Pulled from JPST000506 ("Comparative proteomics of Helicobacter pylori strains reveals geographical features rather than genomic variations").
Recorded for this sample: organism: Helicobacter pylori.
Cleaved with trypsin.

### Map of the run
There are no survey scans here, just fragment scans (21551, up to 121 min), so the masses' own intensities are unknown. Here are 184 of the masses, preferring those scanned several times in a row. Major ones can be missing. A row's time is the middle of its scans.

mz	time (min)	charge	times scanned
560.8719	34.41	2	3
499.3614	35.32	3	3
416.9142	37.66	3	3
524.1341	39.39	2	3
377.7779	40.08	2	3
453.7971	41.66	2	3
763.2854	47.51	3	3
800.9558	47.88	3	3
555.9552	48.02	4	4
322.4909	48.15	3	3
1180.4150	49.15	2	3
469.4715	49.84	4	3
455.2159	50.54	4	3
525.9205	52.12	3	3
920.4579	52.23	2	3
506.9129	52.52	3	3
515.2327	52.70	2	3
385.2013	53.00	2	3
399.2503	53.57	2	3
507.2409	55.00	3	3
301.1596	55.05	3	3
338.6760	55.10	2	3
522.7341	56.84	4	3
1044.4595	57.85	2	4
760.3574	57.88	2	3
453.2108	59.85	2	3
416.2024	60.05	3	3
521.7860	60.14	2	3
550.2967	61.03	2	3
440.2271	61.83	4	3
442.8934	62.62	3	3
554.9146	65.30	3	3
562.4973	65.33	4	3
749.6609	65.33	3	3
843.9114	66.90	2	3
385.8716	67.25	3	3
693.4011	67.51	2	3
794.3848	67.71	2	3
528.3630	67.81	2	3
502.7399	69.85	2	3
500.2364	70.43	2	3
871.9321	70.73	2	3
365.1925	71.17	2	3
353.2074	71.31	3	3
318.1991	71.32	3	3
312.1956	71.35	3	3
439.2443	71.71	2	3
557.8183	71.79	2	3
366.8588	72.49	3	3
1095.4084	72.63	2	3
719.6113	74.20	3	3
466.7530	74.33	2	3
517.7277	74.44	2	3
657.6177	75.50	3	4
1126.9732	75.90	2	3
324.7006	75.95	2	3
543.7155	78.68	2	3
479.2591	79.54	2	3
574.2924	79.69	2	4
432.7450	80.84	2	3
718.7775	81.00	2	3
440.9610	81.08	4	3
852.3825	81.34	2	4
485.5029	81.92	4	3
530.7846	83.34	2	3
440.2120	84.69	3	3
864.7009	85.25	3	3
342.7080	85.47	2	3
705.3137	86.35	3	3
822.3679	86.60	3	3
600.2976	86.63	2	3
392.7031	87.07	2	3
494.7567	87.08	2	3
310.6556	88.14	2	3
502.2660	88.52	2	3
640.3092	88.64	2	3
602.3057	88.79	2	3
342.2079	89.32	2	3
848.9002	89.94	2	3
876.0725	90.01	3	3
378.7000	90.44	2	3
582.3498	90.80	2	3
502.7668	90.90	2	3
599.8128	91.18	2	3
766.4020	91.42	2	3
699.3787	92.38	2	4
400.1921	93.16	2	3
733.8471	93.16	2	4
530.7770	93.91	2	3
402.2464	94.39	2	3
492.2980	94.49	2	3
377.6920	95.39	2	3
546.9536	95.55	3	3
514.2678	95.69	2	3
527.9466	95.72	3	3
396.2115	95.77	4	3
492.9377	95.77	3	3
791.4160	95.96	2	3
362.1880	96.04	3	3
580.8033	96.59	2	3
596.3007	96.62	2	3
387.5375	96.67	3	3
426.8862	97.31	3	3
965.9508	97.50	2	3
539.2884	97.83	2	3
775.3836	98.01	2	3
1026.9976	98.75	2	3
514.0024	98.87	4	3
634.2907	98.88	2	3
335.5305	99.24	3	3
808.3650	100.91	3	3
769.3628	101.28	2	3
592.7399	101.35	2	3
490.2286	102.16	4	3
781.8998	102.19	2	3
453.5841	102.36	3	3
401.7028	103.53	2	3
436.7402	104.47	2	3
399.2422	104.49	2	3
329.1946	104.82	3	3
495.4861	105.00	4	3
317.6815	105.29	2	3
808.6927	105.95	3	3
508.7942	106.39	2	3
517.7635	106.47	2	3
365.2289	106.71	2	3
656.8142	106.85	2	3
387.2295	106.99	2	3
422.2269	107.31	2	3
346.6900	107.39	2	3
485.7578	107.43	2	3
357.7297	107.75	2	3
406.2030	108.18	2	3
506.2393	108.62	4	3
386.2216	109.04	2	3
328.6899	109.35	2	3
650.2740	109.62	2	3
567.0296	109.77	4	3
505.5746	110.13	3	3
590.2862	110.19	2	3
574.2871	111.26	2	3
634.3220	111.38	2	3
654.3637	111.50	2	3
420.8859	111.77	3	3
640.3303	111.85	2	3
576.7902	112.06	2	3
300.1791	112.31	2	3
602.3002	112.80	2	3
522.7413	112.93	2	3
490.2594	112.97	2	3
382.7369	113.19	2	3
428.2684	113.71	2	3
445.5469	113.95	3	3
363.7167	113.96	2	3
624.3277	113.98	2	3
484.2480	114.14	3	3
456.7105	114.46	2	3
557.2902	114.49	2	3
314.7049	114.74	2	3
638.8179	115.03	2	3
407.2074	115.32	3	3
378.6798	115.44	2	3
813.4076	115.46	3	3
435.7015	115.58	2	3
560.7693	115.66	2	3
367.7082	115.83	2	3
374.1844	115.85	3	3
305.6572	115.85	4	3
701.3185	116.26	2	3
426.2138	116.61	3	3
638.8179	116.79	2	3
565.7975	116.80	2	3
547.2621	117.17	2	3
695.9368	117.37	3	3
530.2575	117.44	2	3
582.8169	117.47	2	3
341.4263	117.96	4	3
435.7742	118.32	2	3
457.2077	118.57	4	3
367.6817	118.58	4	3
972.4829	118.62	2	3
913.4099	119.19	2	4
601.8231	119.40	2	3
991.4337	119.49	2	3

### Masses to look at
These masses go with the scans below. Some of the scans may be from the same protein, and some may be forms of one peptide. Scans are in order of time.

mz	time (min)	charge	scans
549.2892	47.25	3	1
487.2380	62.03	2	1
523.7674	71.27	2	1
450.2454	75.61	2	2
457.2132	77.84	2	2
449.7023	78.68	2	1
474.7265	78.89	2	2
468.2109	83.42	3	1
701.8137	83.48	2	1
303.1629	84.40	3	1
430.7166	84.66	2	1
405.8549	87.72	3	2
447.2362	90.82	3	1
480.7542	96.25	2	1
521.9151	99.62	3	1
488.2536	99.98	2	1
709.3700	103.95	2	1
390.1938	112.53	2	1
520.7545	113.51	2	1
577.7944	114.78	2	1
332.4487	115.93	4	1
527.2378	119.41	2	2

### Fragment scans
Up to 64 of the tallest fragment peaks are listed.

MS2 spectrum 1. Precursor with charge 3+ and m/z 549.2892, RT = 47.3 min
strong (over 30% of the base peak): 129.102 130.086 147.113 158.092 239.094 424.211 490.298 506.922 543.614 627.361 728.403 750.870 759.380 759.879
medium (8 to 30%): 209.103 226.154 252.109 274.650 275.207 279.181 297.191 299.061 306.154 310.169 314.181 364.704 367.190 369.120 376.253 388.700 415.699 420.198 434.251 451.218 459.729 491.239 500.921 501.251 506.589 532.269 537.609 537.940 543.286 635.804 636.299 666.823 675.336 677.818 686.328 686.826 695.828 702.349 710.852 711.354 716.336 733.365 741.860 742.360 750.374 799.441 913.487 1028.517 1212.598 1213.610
Assignments: 147.11 is y1 | 275.21 is y2 | 376.25 is y3 | 490.30 is y4 | 627.36 is y5 | 314.18 is y5 2+ | 728.40 is y6 | 364.70 is y6 2+ | 799.44 is y7 | 913.49 is y8 | 1212.60 is y11 | 675.34 is y12 2+ | 710.85 is y13 2+ | 759.38 is y14 2+ | 506.59 is y14 3+ | 226.15 is b2 | 297.19 is b3 | 434.25 is b4 | 274.65 is b5 2+ | 310.17 is b6 2+ | 733.37 is b7 | 367.19 is b7 2+ | 424.21 is b8 2+ | 459.73 is b9 2+ | 635.80 is b12 2+ | 686.33 is b13 2+ | 750.37 is b14 2+ | 129.10 is y1-H2O | 130.09 is y1-NH3 | 666.82 is y12-NH3 2+ | 750.87 is y14-NH3 2+ | 279.18 is b3-H2O | 415.70 is b8-NH3 2+ | 451.22 is b9-NH3 2+ | 501.25 is b10-H2O 2+ | 677.82 is b13-NH3 2+ | 741.86 is b14-NH3 2+ | 543.29 is precursor-H2O 3+ | 543.61 is precursor-NH3 3+ | 209.10 is AH internal | 252.11 is HN internal | 306.15 is PAH internal | 420.20 is PAHN internal | 491.24 is PAHNA internal | 506.92 is y14 3+ M+1 | 686.83 is b13 2+ M+1 | 711.35 is y13 2+ M+1 | 742.36 is b14-NH3 2+ M+1 | 759.88 is y14 2+ M+1 | 1213.61 is y11 M+1
Leading candidate: KPAHNANNATHNTKK - 0.99
Source protein: Putative peptidyl-prolyl cis-trans isomerase HP_0175 (HP_0175, P56112)

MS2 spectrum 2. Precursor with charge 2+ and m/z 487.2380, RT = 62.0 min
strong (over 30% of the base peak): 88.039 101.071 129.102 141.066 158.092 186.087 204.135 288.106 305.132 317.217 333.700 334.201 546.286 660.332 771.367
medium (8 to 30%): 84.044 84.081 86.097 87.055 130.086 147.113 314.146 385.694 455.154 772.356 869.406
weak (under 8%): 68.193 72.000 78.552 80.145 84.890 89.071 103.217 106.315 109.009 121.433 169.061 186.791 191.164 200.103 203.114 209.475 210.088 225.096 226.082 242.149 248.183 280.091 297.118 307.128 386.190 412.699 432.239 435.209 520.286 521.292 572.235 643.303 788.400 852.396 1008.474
Assignments: 147.11 is y1 | 204.14 is y2 | 317.22 is y3 | 432.24 is y4 | 546.29 is y6 | 660.33 is y7 | 788.40 is y8 | 186.09 is b2 | 314.15 is b3 | 129.10 is y1-H2O | 130.09 is y1-NH3 | 643.30 is y7-NH3 | 771.37 is y8-NH3 | 385.69 is y8-H2O 2+ | 386.19 is y8-NH3 2+ | 169.06 is b2-NH3 | 297.12 is b3-NH3 | 87.06 is a1 | 158.09 is a2 | 200.10 is AQ internal | 84.04 is Q-NH3 immonium | 84.08 is K-NH3 immonium | 86.10 is L/I immonium | 88.04 is D immonium | 101.07 is Q immonium
Leading candidate: NAQNGGDLGK - 0.99
Source protein: Putative peptidyl-prolyl cis-trans isomerase HP_0175 (HP_0175, P56112) (or a close relative)

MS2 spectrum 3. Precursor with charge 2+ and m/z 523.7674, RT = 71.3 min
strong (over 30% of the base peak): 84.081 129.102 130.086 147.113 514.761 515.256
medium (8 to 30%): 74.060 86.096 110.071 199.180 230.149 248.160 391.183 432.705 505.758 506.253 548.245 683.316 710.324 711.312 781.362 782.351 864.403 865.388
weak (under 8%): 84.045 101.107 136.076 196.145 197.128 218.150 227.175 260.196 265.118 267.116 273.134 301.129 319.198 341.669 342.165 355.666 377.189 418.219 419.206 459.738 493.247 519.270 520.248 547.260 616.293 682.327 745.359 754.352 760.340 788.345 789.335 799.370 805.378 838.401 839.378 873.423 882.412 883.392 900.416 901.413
Assignments: -
Leading candidate: unknown

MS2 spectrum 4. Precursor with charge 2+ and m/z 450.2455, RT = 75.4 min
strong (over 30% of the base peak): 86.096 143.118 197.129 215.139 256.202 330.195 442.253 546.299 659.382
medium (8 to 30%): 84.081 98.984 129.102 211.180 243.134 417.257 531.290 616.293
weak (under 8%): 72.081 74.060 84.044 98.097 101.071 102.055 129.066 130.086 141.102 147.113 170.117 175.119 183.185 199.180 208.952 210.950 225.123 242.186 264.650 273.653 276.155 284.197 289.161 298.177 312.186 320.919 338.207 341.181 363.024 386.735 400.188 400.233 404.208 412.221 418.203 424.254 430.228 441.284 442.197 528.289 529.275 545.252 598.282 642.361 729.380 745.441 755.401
Assignments: -
Leading candidate: no confident match

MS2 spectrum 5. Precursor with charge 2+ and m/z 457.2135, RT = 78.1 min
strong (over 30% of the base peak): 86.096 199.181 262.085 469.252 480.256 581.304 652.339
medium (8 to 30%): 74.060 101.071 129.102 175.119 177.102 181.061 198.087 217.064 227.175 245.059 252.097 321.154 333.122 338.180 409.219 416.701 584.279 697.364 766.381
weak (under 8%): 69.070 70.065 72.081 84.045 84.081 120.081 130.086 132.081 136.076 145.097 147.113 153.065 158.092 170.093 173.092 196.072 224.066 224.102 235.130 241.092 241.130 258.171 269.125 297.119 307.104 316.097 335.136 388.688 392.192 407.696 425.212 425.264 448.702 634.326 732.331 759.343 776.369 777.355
Assignments: 175.12 is y1 | 338.18 is y2 | 409.22 is y3 | 480.26 is y4 | 581.30 is y5 | 652.34 is y6 | 766.38 is y7 | 262.09 is b2 | 333.12 is b3 | 158.09 is y1-NH3 | 321.15 is y2-NH3 | 392.19 is y3-NH3 | 634.33 is y6-H2O | 198.09 is b2-CH4SO | 245.06 is b2-NH3 | 269.13 is b3-CH4SO | 316.10 is b3-NH3 | 425.21 is precursor-CH4SO 2+ | 448.70 is precursor-NH3 2+ | 74.06 is T immonium | 136.08 is Y immonium
Leading candidate: M(ox)NATAAYR - 0.99
Source protein: Heme transporter BhuA (bhuA_1, A0AAD1DAA1)

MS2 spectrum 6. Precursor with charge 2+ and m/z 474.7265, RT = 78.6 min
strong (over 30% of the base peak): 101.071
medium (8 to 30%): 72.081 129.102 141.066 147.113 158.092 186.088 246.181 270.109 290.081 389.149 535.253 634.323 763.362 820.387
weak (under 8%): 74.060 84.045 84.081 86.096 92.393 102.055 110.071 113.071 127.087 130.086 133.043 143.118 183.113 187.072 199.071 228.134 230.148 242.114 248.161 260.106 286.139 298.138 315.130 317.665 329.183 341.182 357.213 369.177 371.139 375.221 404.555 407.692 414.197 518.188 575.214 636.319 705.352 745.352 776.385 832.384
Assignments: 147.11 is y1 | 246.18 is y2 | 375.22 is y3 | 535.25 is y4 | 634.32 is y5 | 317.67 is y5 2+ | 763.36 is y6 | 820.39 is y7 | 186.09 is b2 | 315.13 is b3 | 414.20 is b4 | 129.10 is y1-H2O | 130.09 is y1-NH3 | 357.21 is y3-H2O | 745.35 is y6-H2O | 101.07 is a1 | 158.09 is a2 | 187.07 is GE internal | 260.11 is VC(cam) internal | 286.14 is GEV internal | 290.08 is C(cam)E internal | 371.14 is EVC(cam)-H2O internal | 389.15 is EVC(cam) internal | 518.19 is EVC(cam)E internal | 72.08 is V immonium | 84.05 is E-H2O immonium | 84.08 is K-NH3 immonium | 102.06 is E immonium | 133.04 is C(cam) immonium
Leading candidate: (cam)-AGEVC(cam)EVK - 0.85
Source protein: Large ribosomal subunit protein bL9 (rplI, P56035)

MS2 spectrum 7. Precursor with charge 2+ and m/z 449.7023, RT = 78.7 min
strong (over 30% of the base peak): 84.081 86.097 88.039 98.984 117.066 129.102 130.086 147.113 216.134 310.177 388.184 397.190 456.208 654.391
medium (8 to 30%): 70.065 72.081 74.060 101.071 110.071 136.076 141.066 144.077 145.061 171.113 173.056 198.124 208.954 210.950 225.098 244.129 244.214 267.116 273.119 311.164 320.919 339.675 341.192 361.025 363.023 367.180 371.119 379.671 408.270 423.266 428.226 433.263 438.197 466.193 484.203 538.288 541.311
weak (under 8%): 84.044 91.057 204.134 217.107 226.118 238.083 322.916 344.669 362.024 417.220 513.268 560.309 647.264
Assignments: -
Leading candidate: no reliable match

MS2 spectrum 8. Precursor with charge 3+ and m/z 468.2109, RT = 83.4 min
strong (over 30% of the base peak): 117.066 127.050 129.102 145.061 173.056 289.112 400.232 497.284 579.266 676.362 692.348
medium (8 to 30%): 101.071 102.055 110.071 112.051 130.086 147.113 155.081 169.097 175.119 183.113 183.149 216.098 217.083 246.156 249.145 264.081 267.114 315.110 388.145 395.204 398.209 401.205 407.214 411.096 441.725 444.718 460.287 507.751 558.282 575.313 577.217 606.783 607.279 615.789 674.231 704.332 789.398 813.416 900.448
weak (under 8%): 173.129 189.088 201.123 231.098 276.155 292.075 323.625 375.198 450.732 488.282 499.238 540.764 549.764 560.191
Assignments: 175.12 is y1 | 246.16 is y2 | 460.29 is y4 | 575.31 is y5 | 676.36 is y6 | 813.42 is y7 | 407.21 is y7 2+ | 900.45 is y8 | 450.73 is y8 2+ | 507.75 is y9 2+ | 558.28 is y10 2+ | 615.79 is y11 2+ | 173.06 is b2 | 398.21 is y7-H2O 2+ | 441.73 is y8-H2O 2+ | 499.24 is y9-NH3 2+ | 549.76 is y10-NH3 2+ | 606.78 is y11-H2O 2+ | 607.28 is y11-NH3 2+ | 145.06 is a2 | 401.21 is DTLA internal | 110.07 is H immonium
Leading candidate: GDDTNSHTDTLAR - 0.99
Source protein: Agmatine deiminase (F7218_03445, A0A7K1NZR9)

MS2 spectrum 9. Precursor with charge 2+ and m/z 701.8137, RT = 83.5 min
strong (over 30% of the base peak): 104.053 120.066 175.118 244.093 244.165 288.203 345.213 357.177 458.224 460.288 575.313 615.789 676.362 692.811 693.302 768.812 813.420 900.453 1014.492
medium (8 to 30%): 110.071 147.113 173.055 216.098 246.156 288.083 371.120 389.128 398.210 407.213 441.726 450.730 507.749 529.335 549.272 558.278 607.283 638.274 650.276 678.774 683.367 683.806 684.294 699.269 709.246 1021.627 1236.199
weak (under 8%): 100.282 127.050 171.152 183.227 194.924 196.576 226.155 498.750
Same neutral mass as scan 8, in a different charge state and at about the same time. The peaks in common include that scan's y6, y7, y7 2+, y8, y8 2+, y9 2+, y10 2+ and y11 2+.
Assignments: 175.12 is y1 | 246.16 is y2 | 460.29 is y4 | 575.31 is y5 | 676.36 is y6 | 813.42 is y7 | 407.21 is y7 2+ | 900.45 is y8 | 450.73 is y8 2+ | 1014.49 is y9 | 507.75 is y9 2+ | 558.28 is y10 2+ | 615.79 is y11 2+ | 173.06 is b2 | 288.08 is b3 | 389.13 is b4 | 398.21 is y7-H2O 2+ | 441.73 is y8-H2O 2+ | 498.75 is y9-H2O 2+ | 549.27 is y10-H2O 2+ | 371.12 is b4-H2O | 709.25 is b7-H2O | 692.81 is precursor-H2O 2+ | 693.30 is precursor-NH3 2+ | 216.10 is TN internal | 110.07 is H immonium
Leading candidate: GDDTNSHTDTLAR - 0.99
Source protein: Agmatine deiminase (F7218_03445, A0A7K1NZR9)

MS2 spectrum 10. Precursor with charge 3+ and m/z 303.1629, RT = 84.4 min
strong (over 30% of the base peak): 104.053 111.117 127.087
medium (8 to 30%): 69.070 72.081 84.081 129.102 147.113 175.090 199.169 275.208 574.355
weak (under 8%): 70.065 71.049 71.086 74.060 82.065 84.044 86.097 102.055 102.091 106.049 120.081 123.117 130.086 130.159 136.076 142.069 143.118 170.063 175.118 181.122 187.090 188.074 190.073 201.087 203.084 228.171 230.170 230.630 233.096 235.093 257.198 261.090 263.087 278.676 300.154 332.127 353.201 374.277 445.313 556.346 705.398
Assignments: 147.11 is y1 | 74.06 is y1 2+ | 275.21 is y2 | 374.28 is y3 | 445.31 is y4 | 574.36 is y5 | 705.40 is y6 | 353.20 is y6 2+ | 203.08 is b2 | 129.10 is y1-H2O | 130.09 is y1-NH3 | 257.20 is y2-H2O | 556.35 is y5-H2O | 278.68 is y5-H2O 2+ | 175.09 is a2 | 300.15 is EAV internal | 332.13 is MEA internal | 72.08 is V immonium | 84.04 is E-H2O immonium | 84.08 is K-NH3 immonium | 102.06 is E immonium | 104.05 is M immonium
Leading candidate: AMMEAVKK - 0.99
Source protein: Putative peptidyl-prolyl cis-trans isomerase HP_0175 (HP_0175, P56112) (or a close relative)

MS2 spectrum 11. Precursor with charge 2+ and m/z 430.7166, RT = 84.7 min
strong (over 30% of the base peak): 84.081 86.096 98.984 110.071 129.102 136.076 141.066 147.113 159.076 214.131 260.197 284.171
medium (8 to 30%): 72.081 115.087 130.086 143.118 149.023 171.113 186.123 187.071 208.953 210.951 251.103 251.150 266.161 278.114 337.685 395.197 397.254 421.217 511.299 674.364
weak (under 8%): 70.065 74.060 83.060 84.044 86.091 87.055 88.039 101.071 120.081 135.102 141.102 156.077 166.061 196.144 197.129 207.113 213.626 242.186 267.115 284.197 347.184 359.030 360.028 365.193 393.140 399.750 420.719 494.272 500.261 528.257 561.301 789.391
Assignments: 147.11 is y1 | 284.17 is y2 | 397.25 is y3 | 511.30 is y4 | 674.36 is y5 | 337.69 is y5 2+ | 789.39 is y6 | 395.20 is y6 2+ | 187.07 is b2 | 129.10 is y1-H2O | 130.09 is y1-NH3 | 266.16 is y2-H2O | 494.27 is y4-NH3 | 159.08 is a2 | 365.19 is NIH internal | 393.14 is DYN internal | 528.26 is YNIH internal | 84.08 is K-NH3 immonium | 86.10 is L/I immonium | 87.06 is N immonium | 88.04 is D immonium | 110.07 is H immonium | 136.08 is Y immonium
Leading candidate: ADYNIHK - 0.99
Source protein: Heme transporter BhuA (bhuA_1, A0AAD1DAA1)

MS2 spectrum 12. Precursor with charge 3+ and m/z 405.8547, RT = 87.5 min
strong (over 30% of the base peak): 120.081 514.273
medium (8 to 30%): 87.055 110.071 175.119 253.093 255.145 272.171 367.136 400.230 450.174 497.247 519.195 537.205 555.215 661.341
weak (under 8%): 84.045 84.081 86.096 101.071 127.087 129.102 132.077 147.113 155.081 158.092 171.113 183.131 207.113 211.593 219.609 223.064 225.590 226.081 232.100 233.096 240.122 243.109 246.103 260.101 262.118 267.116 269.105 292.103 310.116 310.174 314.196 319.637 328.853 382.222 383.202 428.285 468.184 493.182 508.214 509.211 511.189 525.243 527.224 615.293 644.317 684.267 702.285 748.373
Assignments: 175.12 is y1 | 272.17 is y2 | 400.23 is y3 | 514.27 is y4 | 661.34 is y5 | 748.37 is y6 | 253.09 is b2 | 310.12 is b3 | 367.14 is b4 | 468.18 is b5 | 555.22 is b6 | 702.29 is b7 | 158.09 is y1-NH3 | 255.15 is y2-NH3 | 382.22 is y3-H2O | 383.20 is y3-NH3 | 497.25 is y4-NH3 | 644.32 is y5-NH3 | 292.10 is b3-H2O | 450.17 is b5-H2O | 225.59 is b5-H2O 2+ | 537.21 is b6-H2O | 269.11 is b6-H2O 2+ | 684.27 is b7-H2O | 527.22 is a6 | 243.11 is NQ internal | 262.12 is FN internal | 84.05 is Q-NH3 immonium | 87.06 is N immonium | 101.07 is Q immonium | 110.07 is H immonium | 120.08 is F immonium
Leading candidate: HDGGTSFNQPR - 0.99
Source protein: Heme transporter BhuA (bhuA_1, A0AAD1DAA1)

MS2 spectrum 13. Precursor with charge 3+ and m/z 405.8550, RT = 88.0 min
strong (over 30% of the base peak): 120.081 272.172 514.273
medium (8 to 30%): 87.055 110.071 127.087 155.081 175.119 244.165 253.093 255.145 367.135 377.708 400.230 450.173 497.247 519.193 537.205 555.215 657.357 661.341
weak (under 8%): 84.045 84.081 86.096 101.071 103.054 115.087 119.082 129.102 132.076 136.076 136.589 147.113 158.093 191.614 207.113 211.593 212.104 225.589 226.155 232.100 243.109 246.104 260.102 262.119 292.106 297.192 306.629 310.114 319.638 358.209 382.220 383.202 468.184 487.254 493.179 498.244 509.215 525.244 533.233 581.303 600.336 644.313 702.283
Same precursor as scan 12. Shared peaks include scan 12's b5, b6, b7, y1, y2, y3, y4 and y5.
Assignments: 175.12 is y1 | 272.17 is y2 | 136.59 is y2 2+ | 400.23 is y3 | 514.27 is y4 | 661.34 is y5 | 253.09 is b2 | 310.11 is b3 | 367.14 is b4 | 468.18 is b5 | 555.22 is b6 | 702.28 is b7 | 158.09 is y1-NH3 | 255.15 is y2-NH3 | 382.22 is y3-H2O | 383.20 is y3-NH3 | 497.25 is y4-NH3 | 644.31 is y5-NH3 | 292.11 is b3-H2O | 450.17 is b5-H2O | 225.59 is b5-H2O 2+ | 537.21 is b6-H2O | 243.11 is NQ internal | 262.12 is FN internal | 84.05 is Q-NH3 immonium | 87.06 is N immonium | 101.07 is Q immonium | 110.07 is H immonium | 120.08 is F immonium
Leading candidate: HDGGTSFNQPR - 0.99
Source protein: Heme transporter BhuA (bhuA_1, A0AAD1DAA1)

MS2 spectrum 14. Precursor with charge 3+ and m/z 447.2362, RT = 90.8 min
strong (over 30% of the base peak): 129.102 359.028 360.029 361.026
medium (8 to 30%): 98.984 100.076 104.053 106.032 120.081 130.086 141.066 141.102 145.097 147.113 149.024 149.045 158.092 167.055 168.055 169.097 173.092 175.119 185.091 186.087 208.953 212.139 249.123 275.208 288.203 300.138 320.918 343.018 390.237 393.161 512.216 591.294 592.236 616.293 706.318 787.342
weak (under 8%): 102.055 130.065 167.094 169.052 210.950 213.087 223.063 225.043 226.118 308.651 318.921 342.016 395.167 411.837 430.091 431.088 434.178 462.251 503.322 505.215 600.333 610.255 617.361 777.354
Assignments: 147.11 is y1 | 275.21 is y2 | 390.24 is y3 | 503.32 is y4 | 617.36 is y5 | 610.26 is b5 | 129.10 is y1-H2O | 130.09 is y1-NH3 | 600.33 is y5-NH3 | 434.18 is b3-H2O | 505.22 is b4-H2O | 592.24 is b5-H2O | 706.32 is b6-NH3 | 102.06 is a1
Leading candidate: EQH(cam)ASLNLDKK - 0.20 / (cam)-EQHASLNLDKK - 0.10 / E(cam)QHASLNLDKK - 0.05
Source protein: Large ribosomal subunit protein bL9 (rplI, P56035), if the peptide is right

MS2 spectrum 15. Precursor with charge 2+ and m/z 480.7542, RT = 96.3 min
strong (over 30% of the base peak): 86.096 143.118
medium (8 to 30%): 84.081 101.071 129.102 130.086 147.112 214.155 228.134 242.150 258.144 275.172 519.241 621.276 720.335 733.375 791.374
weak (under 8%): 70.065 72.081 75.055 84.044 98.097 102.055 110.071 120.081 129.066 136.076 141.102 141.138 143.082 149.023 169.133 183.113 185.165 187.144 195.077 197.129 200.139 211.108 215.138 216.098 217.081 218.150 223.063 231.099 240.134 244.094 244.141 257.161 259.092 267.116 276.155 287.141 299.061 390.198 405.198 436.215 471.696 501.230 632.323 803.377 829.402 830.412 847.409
Assignments: 147.11 is y1 | 275.17 is y2 | 390.20 is y3 | 519.24 is y4 | 632.32 is y5 | 733.38 is y6 | 847.41 is y7 | 228.13 is b2 | 129.10 is y1-H2O | 130.09 is y1-NH3 | 257.16 is y2-H2O | 258.14 is y2-NH3 | 501.23 is y4-H2O | 829.40 is y7-H2O | 211.11 is b2-NH3 | 200.14 is a2 | 84.04 is E-H2O immonium | 84.08 is K-NH3 immonium | 86.10 is L/I immonium | 101.07 is Q immonium | 102.06 is E immonium
Leading candidate: INTLEDQK - 0.99
Source protein: Septum formation initiator (RGC53_06815, A0AAW8XI86)

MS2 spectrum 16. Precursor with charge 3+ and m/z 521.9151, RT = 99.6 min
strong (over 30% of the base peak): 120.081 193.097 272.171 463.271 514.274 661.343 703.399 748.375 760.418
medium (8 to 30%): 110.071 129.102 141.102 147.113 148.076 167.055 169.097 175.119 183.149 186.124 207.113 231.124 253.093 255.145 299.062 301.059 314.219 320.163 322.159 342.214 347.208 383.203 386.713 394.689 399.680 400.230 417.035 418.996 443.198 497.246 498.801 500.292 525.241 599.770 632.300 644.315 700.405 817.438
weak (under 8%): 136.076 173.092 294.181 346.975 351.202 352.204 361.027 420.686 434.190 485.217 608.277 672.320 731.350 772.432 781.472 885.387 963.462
Against scan 13, this peptide measures about 348.18 Da heavier. Recurring here: scan 13's y1, y2, y3, y4 and y5.
Assignments: 175.12 is y1 | 272.17 is y2 | 400.23 is y3 | 514.27 is y4 | 661.34 is y5 | 748.38 is y6 | 963.46 is y9 | 608.28 is y11 2+ | 672.32 is y12 2+ | 255.15 is y2-NH3 | 383.20 is y3-NH3 | 497.25 is y4-NH3 | 644.32 is y5-NH3 | 731.35 is y6-NH3 | 599.77 is y11-NH3 2+ | 399.68 is b7-H2O 2+ | 885.39 is b8-H2O | 443.20 is b8-H2O 2+ | 193.10 is a1 | 253.09 is HD internal | 110.07 is H immonium | 120.08 is F immonium | 136.08 is Y immonium
Leading candidate: (cam)-YKHDGGTSFNQPR - 0.85
Source protein: Heme transporter BhuA (bhuA_1, A0AAD1DAA1)

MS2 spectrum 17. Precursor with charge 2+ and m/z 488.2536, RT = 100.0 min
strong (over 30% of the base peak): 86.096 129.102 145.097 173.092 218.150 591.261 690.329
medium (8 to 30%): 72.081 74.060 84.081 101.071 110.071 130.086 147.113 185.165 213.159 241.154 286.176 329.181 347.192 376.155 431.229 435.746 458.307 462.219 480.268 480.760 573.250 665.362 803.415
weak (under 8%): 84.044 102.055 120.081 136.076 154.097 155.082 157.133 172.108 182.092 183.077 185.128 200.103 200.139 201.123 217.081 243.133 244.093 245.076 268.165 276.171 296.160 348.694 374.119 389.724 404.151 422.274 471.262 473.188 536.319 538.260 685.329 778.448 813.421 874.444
Assignments: 147.11 is y1 | 218.15 is y2 | 347.19 is y3 | 462.22 is y4 | 591.26 is y5 | 690.33 is y6 | 803.42 is y7 | 874.44 is y8 | 173.09 is b2 | 286.18 is b3 | 129.10 is y1-H2O | 130.09 is y1-NH3 | 200.14 is y2-H2O | 201.12 is y2-NH3 | 329.18 is y3-H2O | 573.25 is y5-H2O | 155.08 is b2-H2O | 268.17 is b3-H2O | 74.06 is a1 | 145.10 is a2 | 157.13 is AL-CO internal | 185.13 is AL internal | 185.17 is LV-CO internal | 213.16 is LV internal | 217.08 is EN(deam)-CO internal | 245.08 is EN(deam) internal | 374.12 is EN(deam)E internal | 473.19 is VEN(deam)E internal | 72.08 is V immonium | 84.04 is E-H2O immonium | 84.08 is K-NH3 immonium | 86.10 is L/I immonium | 102.06 is E immonium
Leading candidate: TALVEN(deam)EAK - 0.99
Source protein: Putative peptidyl-prolyl cis-trans isomerase HP_0175 (HP_0175, P56112) (or a close relative)

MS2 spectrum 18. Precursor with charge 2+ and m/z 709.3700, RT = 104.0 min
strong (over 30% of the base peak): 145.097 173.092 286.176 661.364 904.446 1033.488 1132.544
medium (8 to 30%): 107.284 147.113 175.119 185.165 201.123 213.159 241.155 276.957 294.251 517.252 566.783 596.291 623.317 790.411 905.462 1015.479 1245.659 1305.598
Assignments: 175.12 is y1 | 661.36 is y5 | 790.41 is y6 | 904.45 is y7 | 1033.49 is y8 | 517.25 is y8 2+ | 1132.54 is y9 | 566.78 is y9 2+ | 1245.66 is y10 | 623.32 is y10 2+ | 173.09 is b2 | 286.18 is b3 | 1015.48 is y8-H2O | 145.10 is a2 | 185.17 is LV-CO internal | 213.16 is LV internal
Leading candidate: TALVENEAK(cam)TER - 0.40 / TALVENEAKTE(cam)R - 0.35
Source protein: a variant or close relative of Putative peptidyl-prolyl cis-trans isomerase HP_0175 (HP_0175, P56112), if the peptide is right

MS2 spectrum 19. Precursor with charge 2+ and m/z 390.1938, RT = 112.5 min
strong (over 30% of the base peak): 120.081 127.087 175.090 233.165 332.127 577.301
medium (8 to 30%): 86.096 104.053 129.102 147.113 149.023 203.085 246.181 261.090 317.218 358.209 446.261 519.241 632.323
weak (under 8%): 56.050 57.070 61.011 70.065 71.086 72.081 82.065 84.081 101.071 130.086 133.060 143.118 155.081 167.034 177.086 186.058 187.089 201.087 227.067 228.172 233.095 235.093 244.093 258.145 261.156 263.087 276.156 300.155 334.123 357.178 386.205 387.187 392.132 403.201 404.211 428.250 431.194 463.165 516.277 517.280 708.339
Compared with scan 10, this peptide measures about 128.09 Da lighter. The peaks in common include scan 10's b2 and y1. Moved by the same mass: that scan's y3 to 246.18 (y2 here), y4 to 317.22 (y3 here), y5 to 446.26 (y4 here), y6 to 577.30 (y5 here).
Assignments: 147.11 is y1 | 246.18 is y2 | 317.22 is y3 | 446.26 is y4 | 577.30 is y5 | 708.34 is y6 | 203.09 is b2 | 334.12 is b3 | 463.17 is b4 | 129.10 is y1-H2O | 130.09 is y1-NH3 | 228.17 is y2-H2O | 428.25 is y4-H2O | 175.09 is a2 | 300.16 is EAV internal | 332.13 is MEA internal | 392.13 is MME internal | 431.19 is MEAV internal | 72.08 is V immonium | 84.08 is K-NH3 immonium | 104.05 is M immonium
Leading candidate: AMMEAVK - 0.99
Source protein: Putative peptidyl-prolyl cis-trans isomerase HP_0175 (HP_0175, P56112) (or a close relative)

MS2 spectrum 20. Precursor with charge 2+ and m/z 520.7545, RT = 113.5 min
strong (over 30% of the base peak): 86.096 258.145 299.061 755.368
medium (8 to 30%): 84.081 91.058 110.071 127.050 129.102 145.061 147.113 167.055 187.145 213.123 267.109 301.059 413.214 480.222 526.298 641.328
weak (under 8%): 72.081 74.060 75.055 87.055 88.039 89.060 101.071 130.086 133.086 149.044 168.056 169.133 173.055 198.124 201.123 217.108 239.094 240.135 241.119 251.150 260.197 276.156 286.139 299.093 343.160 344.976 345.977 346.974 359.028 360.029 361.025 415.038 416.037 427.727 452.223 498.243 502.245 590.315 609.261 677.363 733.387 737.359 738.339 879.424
Assignments: 147.11 is y1 | 276.16 is y2 | 413.21 is y3 | 526.30 is y4 | 641.33 is y5 | 755.37 is y6 | 173.06 is b1 | 286.14 is b2 | 129.10 is y1-H2O | 130.09 is y1-NH3 | 737.36 is y6-H2O | 738.34 is y6-NH3 | 145.06 is a1 | 258.15 is a2 | 251.15 is LH internal | 267.11 is HE internal | 343.16 is LND internal | 480.22 is NDLH internal | 84.08 is K-NH3 immonium | 86.10 is L/I immonium | 87.06 is N immonium | 88.04 is D immonium | 110.07 is H immonium
Leading candidate: (cam)-DLNDLHEK - 0.60 / D(cam)LNDLHEK - 0.25
Source protein: Uncharacterized protein (F7209_00340, A0ABD6HGW5)

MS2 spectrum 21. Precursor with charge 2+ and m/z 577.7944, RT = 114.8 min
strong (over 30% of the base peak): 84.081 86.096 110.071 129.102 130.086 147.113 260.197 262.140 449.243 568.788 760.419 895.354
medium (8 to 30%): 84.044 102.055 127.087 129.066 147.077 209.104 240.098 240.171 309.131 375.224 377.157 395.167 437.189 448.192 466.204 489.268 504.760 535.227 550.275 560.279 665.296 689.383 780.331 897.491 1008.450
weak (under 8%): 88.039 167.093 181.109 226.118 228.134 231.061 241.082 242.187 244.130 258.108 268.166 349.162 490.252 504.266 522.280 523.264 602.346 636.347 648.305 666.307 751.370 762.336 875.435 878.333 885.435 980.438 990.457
Assignments: 147.11 is y1 | 262.14 is y2 | 375.22 is y3 | 489.27 is y4 | 602.35 is y5 | 689.38 is y6 | 760.42 is y7 | 449.24 is y8 2+ | 258.11 is b2 | 395.17 is b3 | 466.20 is b4 | 129.10 is y1-H2O | 130.09 is y1-NH3 | 244.13 is y2-H2O | 504.27 is y9-H2O 2+ | 504.76 is y9-NH3 2+ | 240.10 is b2-H2O | 241.08 is b2-NH3 | 377.16 is b3-H2O | 448.19 is b4-H2O | 535.23 is b5-H2O | 648.31 is b6-H2O | 875.44 is b8-H2O | 990.46 is b9-H2O | 102.06 is a1 | 568.79 is precursor-H2O 2+ | 181.11 is HA-CO internal | 209.10 is HA internal | 228.13 is LN internal | 84.04 is E-H2O immonium | 84.08 is K-NH3 immonium | 86.10 is L/I immonium | 88.04 is D immonium | 110.07 is H immonium
Leading candidate: EQHASLNLDK - 0.99
Source protein: Large ribosomal subunit protein bL9 (rplI, P56035)

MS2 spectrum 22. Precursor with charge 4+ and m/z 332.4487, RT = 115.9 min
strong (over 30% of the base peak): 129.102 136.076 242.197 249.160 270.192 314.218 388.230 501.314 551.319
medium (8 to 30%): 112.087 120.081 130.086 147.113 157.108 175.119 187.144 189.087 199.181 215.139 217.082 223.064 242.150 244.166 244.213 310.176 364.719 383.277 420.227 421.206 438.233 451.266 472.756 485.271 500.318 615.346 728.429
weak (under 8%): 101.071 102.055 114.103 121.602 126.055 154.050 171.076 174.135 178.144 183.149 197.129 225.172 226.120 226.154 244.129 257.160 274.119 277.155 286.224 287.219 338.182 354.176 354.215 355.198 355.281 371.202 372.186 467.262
Assignments: 147.11 is y1 | 244.17 is y2 | 500.32 is y4 | 615.35 is y5 | 728.43 is y6 | 364.72 is y6 2+ | 472.76 is y8 2+ | 270.19 is b2 | 383.28 is b3 | 129.10 is y1-H2O | 130.09 is y1-NH3 | 226.15 is y2-H2O | 354.22 is y3-H2O | 355.20 is y3-NH3 | 242.15 is y4-NH3 2+ | 242.20 is a2 | 355.28 is a3 | 372.19 is DKQ internal | 485.27 is IDKQ internal | 101.07 is Q immonium | 102.06 is E immonium | 112.09 is R-NH3 immonium
Leading candidate: RIISEIDKQPK - 0.99
Source protein: Putative peptidyl-prolyl cis-trans isomerase HP_0175 (HP_0175, P56112) (or a close relative)

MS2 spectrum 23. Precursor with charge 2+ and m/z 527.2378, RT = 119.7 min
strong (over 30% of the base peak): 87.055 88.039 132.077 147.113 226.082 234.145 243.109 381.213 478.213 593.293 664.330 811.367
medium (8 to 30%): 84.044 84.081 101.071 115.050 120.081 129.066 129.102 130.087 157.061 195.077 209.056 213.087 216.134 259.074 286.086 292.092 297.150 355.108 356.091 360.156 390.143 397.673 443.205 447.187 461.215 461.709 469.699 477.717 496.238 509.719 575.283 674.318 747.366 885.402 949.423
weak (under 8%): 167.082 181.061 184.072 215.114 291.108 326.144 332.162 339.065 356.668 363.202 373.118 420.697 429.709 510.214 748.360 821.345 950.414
Assignments: 147.11 is y1 | 234.15 is y2 | 381.21 is y3 | 496.24 is y4 | 593.29 is y5 | 297.15 is y5 2+ | 664.33 is y6 | 811.37 is y7 | 243.11 is b2 | 390.14 is b3 | 129.10 is y1-H2O | 130.09 is y1-NH3 | 216.13 is y2-H2O | 363.20 is y3-H2O | 575.28 is y5-H2O | 747.37 is y7-CH4SO | 397.67 is y7-NH3 2+ | 226.08 is b2-NH3 | 326.14 is b3-CH4SO | 373.12 is b3-NH3 | 87.06 is a1 | 215.11 is a2 | 213.09 is PD internal | 360.16 is PDF internal | 447.19 is PDFS internal | 84.04 is Q-NH3 immonium | 84.08 is K-NH3 immonium | 88.04 is D immonium | 101.07 is Q immonium | 120.08 is F immonium
Leading candidate: NQM(ox)APDFSK - 0.99
Source protein: Putative peptidyl-prolyl cis-trans isomerase HP_0175 (HP_0175, P56112) (or a close relative)

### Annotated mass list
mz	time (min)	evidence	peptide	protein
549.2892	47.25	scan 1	KPAHNANNATHNTKK	HP_0175
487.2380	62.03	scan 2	NAQNGGDLGK	HP_0175 (or a close relative)
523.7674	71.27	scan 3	not assigned	-
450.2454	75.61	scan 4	not assigned	-
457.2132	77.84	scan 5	M(ox)NATAAYR	Heme transporter BhuA (A0AAD1DAA1)
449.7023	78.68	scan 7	not assigned	-
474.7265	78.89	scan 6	(cam)-AGEVC(cam)EVK	rplI
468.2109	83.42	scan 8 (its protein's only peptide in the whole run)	GDDTNSHTDTLAR	Agmatine deiminase (A0A7K1NZR9) (rests on one peptide)
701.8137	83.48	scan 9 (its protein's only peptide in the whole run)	GDDTNSHTDTLAR	Agmatine deiminase (A0A7K1NZR9) (rests on one peptide)
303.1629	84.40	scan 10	AMMEAVKK	HP_0175 (or a close relative)
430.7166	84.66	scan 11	ADYNIHK	Heme transporter BhuA (A0AAD1DAA1)
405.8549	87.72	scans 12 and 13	HDGGTSFNQPR	Heme transporter BhuA (A0AAD1DAA1)
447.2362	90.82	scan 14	EQH(cam)ASLNLDKK (only a guess)	rplI, if the peptide is right
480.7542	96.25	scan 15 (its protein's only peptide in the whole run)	INTLEDQK	Septum formation initiator (A0AAW8XI86) (rests on one peptide)
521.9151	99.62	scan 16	(cam)-YKHDGGTSFNQPR	Heme transporter BhuA (A0AAD1DAA1)
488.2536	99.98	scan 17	TALVEN(deam)EAK	HP_0175 (or a close relative)
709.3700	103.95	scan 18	TALVENEAK(cam)TER (only a guess)	a variant or close relative of HP_0175, if the peptide is right
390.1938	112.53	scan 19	AMMEAVK	HP_0175 (or a close relative)
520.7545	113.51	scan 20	(cam)-DLNDLHEK (site uncertain)	Uncharacterized protein (A0ABD6HGW5)
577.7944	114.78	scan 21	EQHASLNLDK	rplI
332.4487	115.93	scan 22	RIISEIDKQPK	HP_0175 (or a close relative)
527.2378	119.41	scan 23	NQM(ox)APDFSK	HP_0175 (or a close relative)

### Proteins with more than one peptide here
- Scans 1, 2, 10, 17, 19, 22 and 23: 7 peptides of Putative peptidyl-prolyl cis-trans isomerase HP_0175 (HP_0175, P56112). These scans cover residues 22-36, 88-96, 108-115, 172-182, 204-213 and 217-225 of its 299 residues. 6 of the peptides could also come from a close relative. Scan 18 may belong here too.
- Scans 5, 11, 12, 13 and 16: 4 peptides of Heme transporter BhuA (bhuA_1, A0AAD1DAA1). These scans cover residues 175-182, 308-320 and 745-751 of its 863 residues.
- Scans 6 and 21: 2 peptides of Large ribosomal subunit protein bL9 (rplI, P56035). These scans cover residues 15-22 and 104-113 of its 149 residues. Scan 14 may belong here too.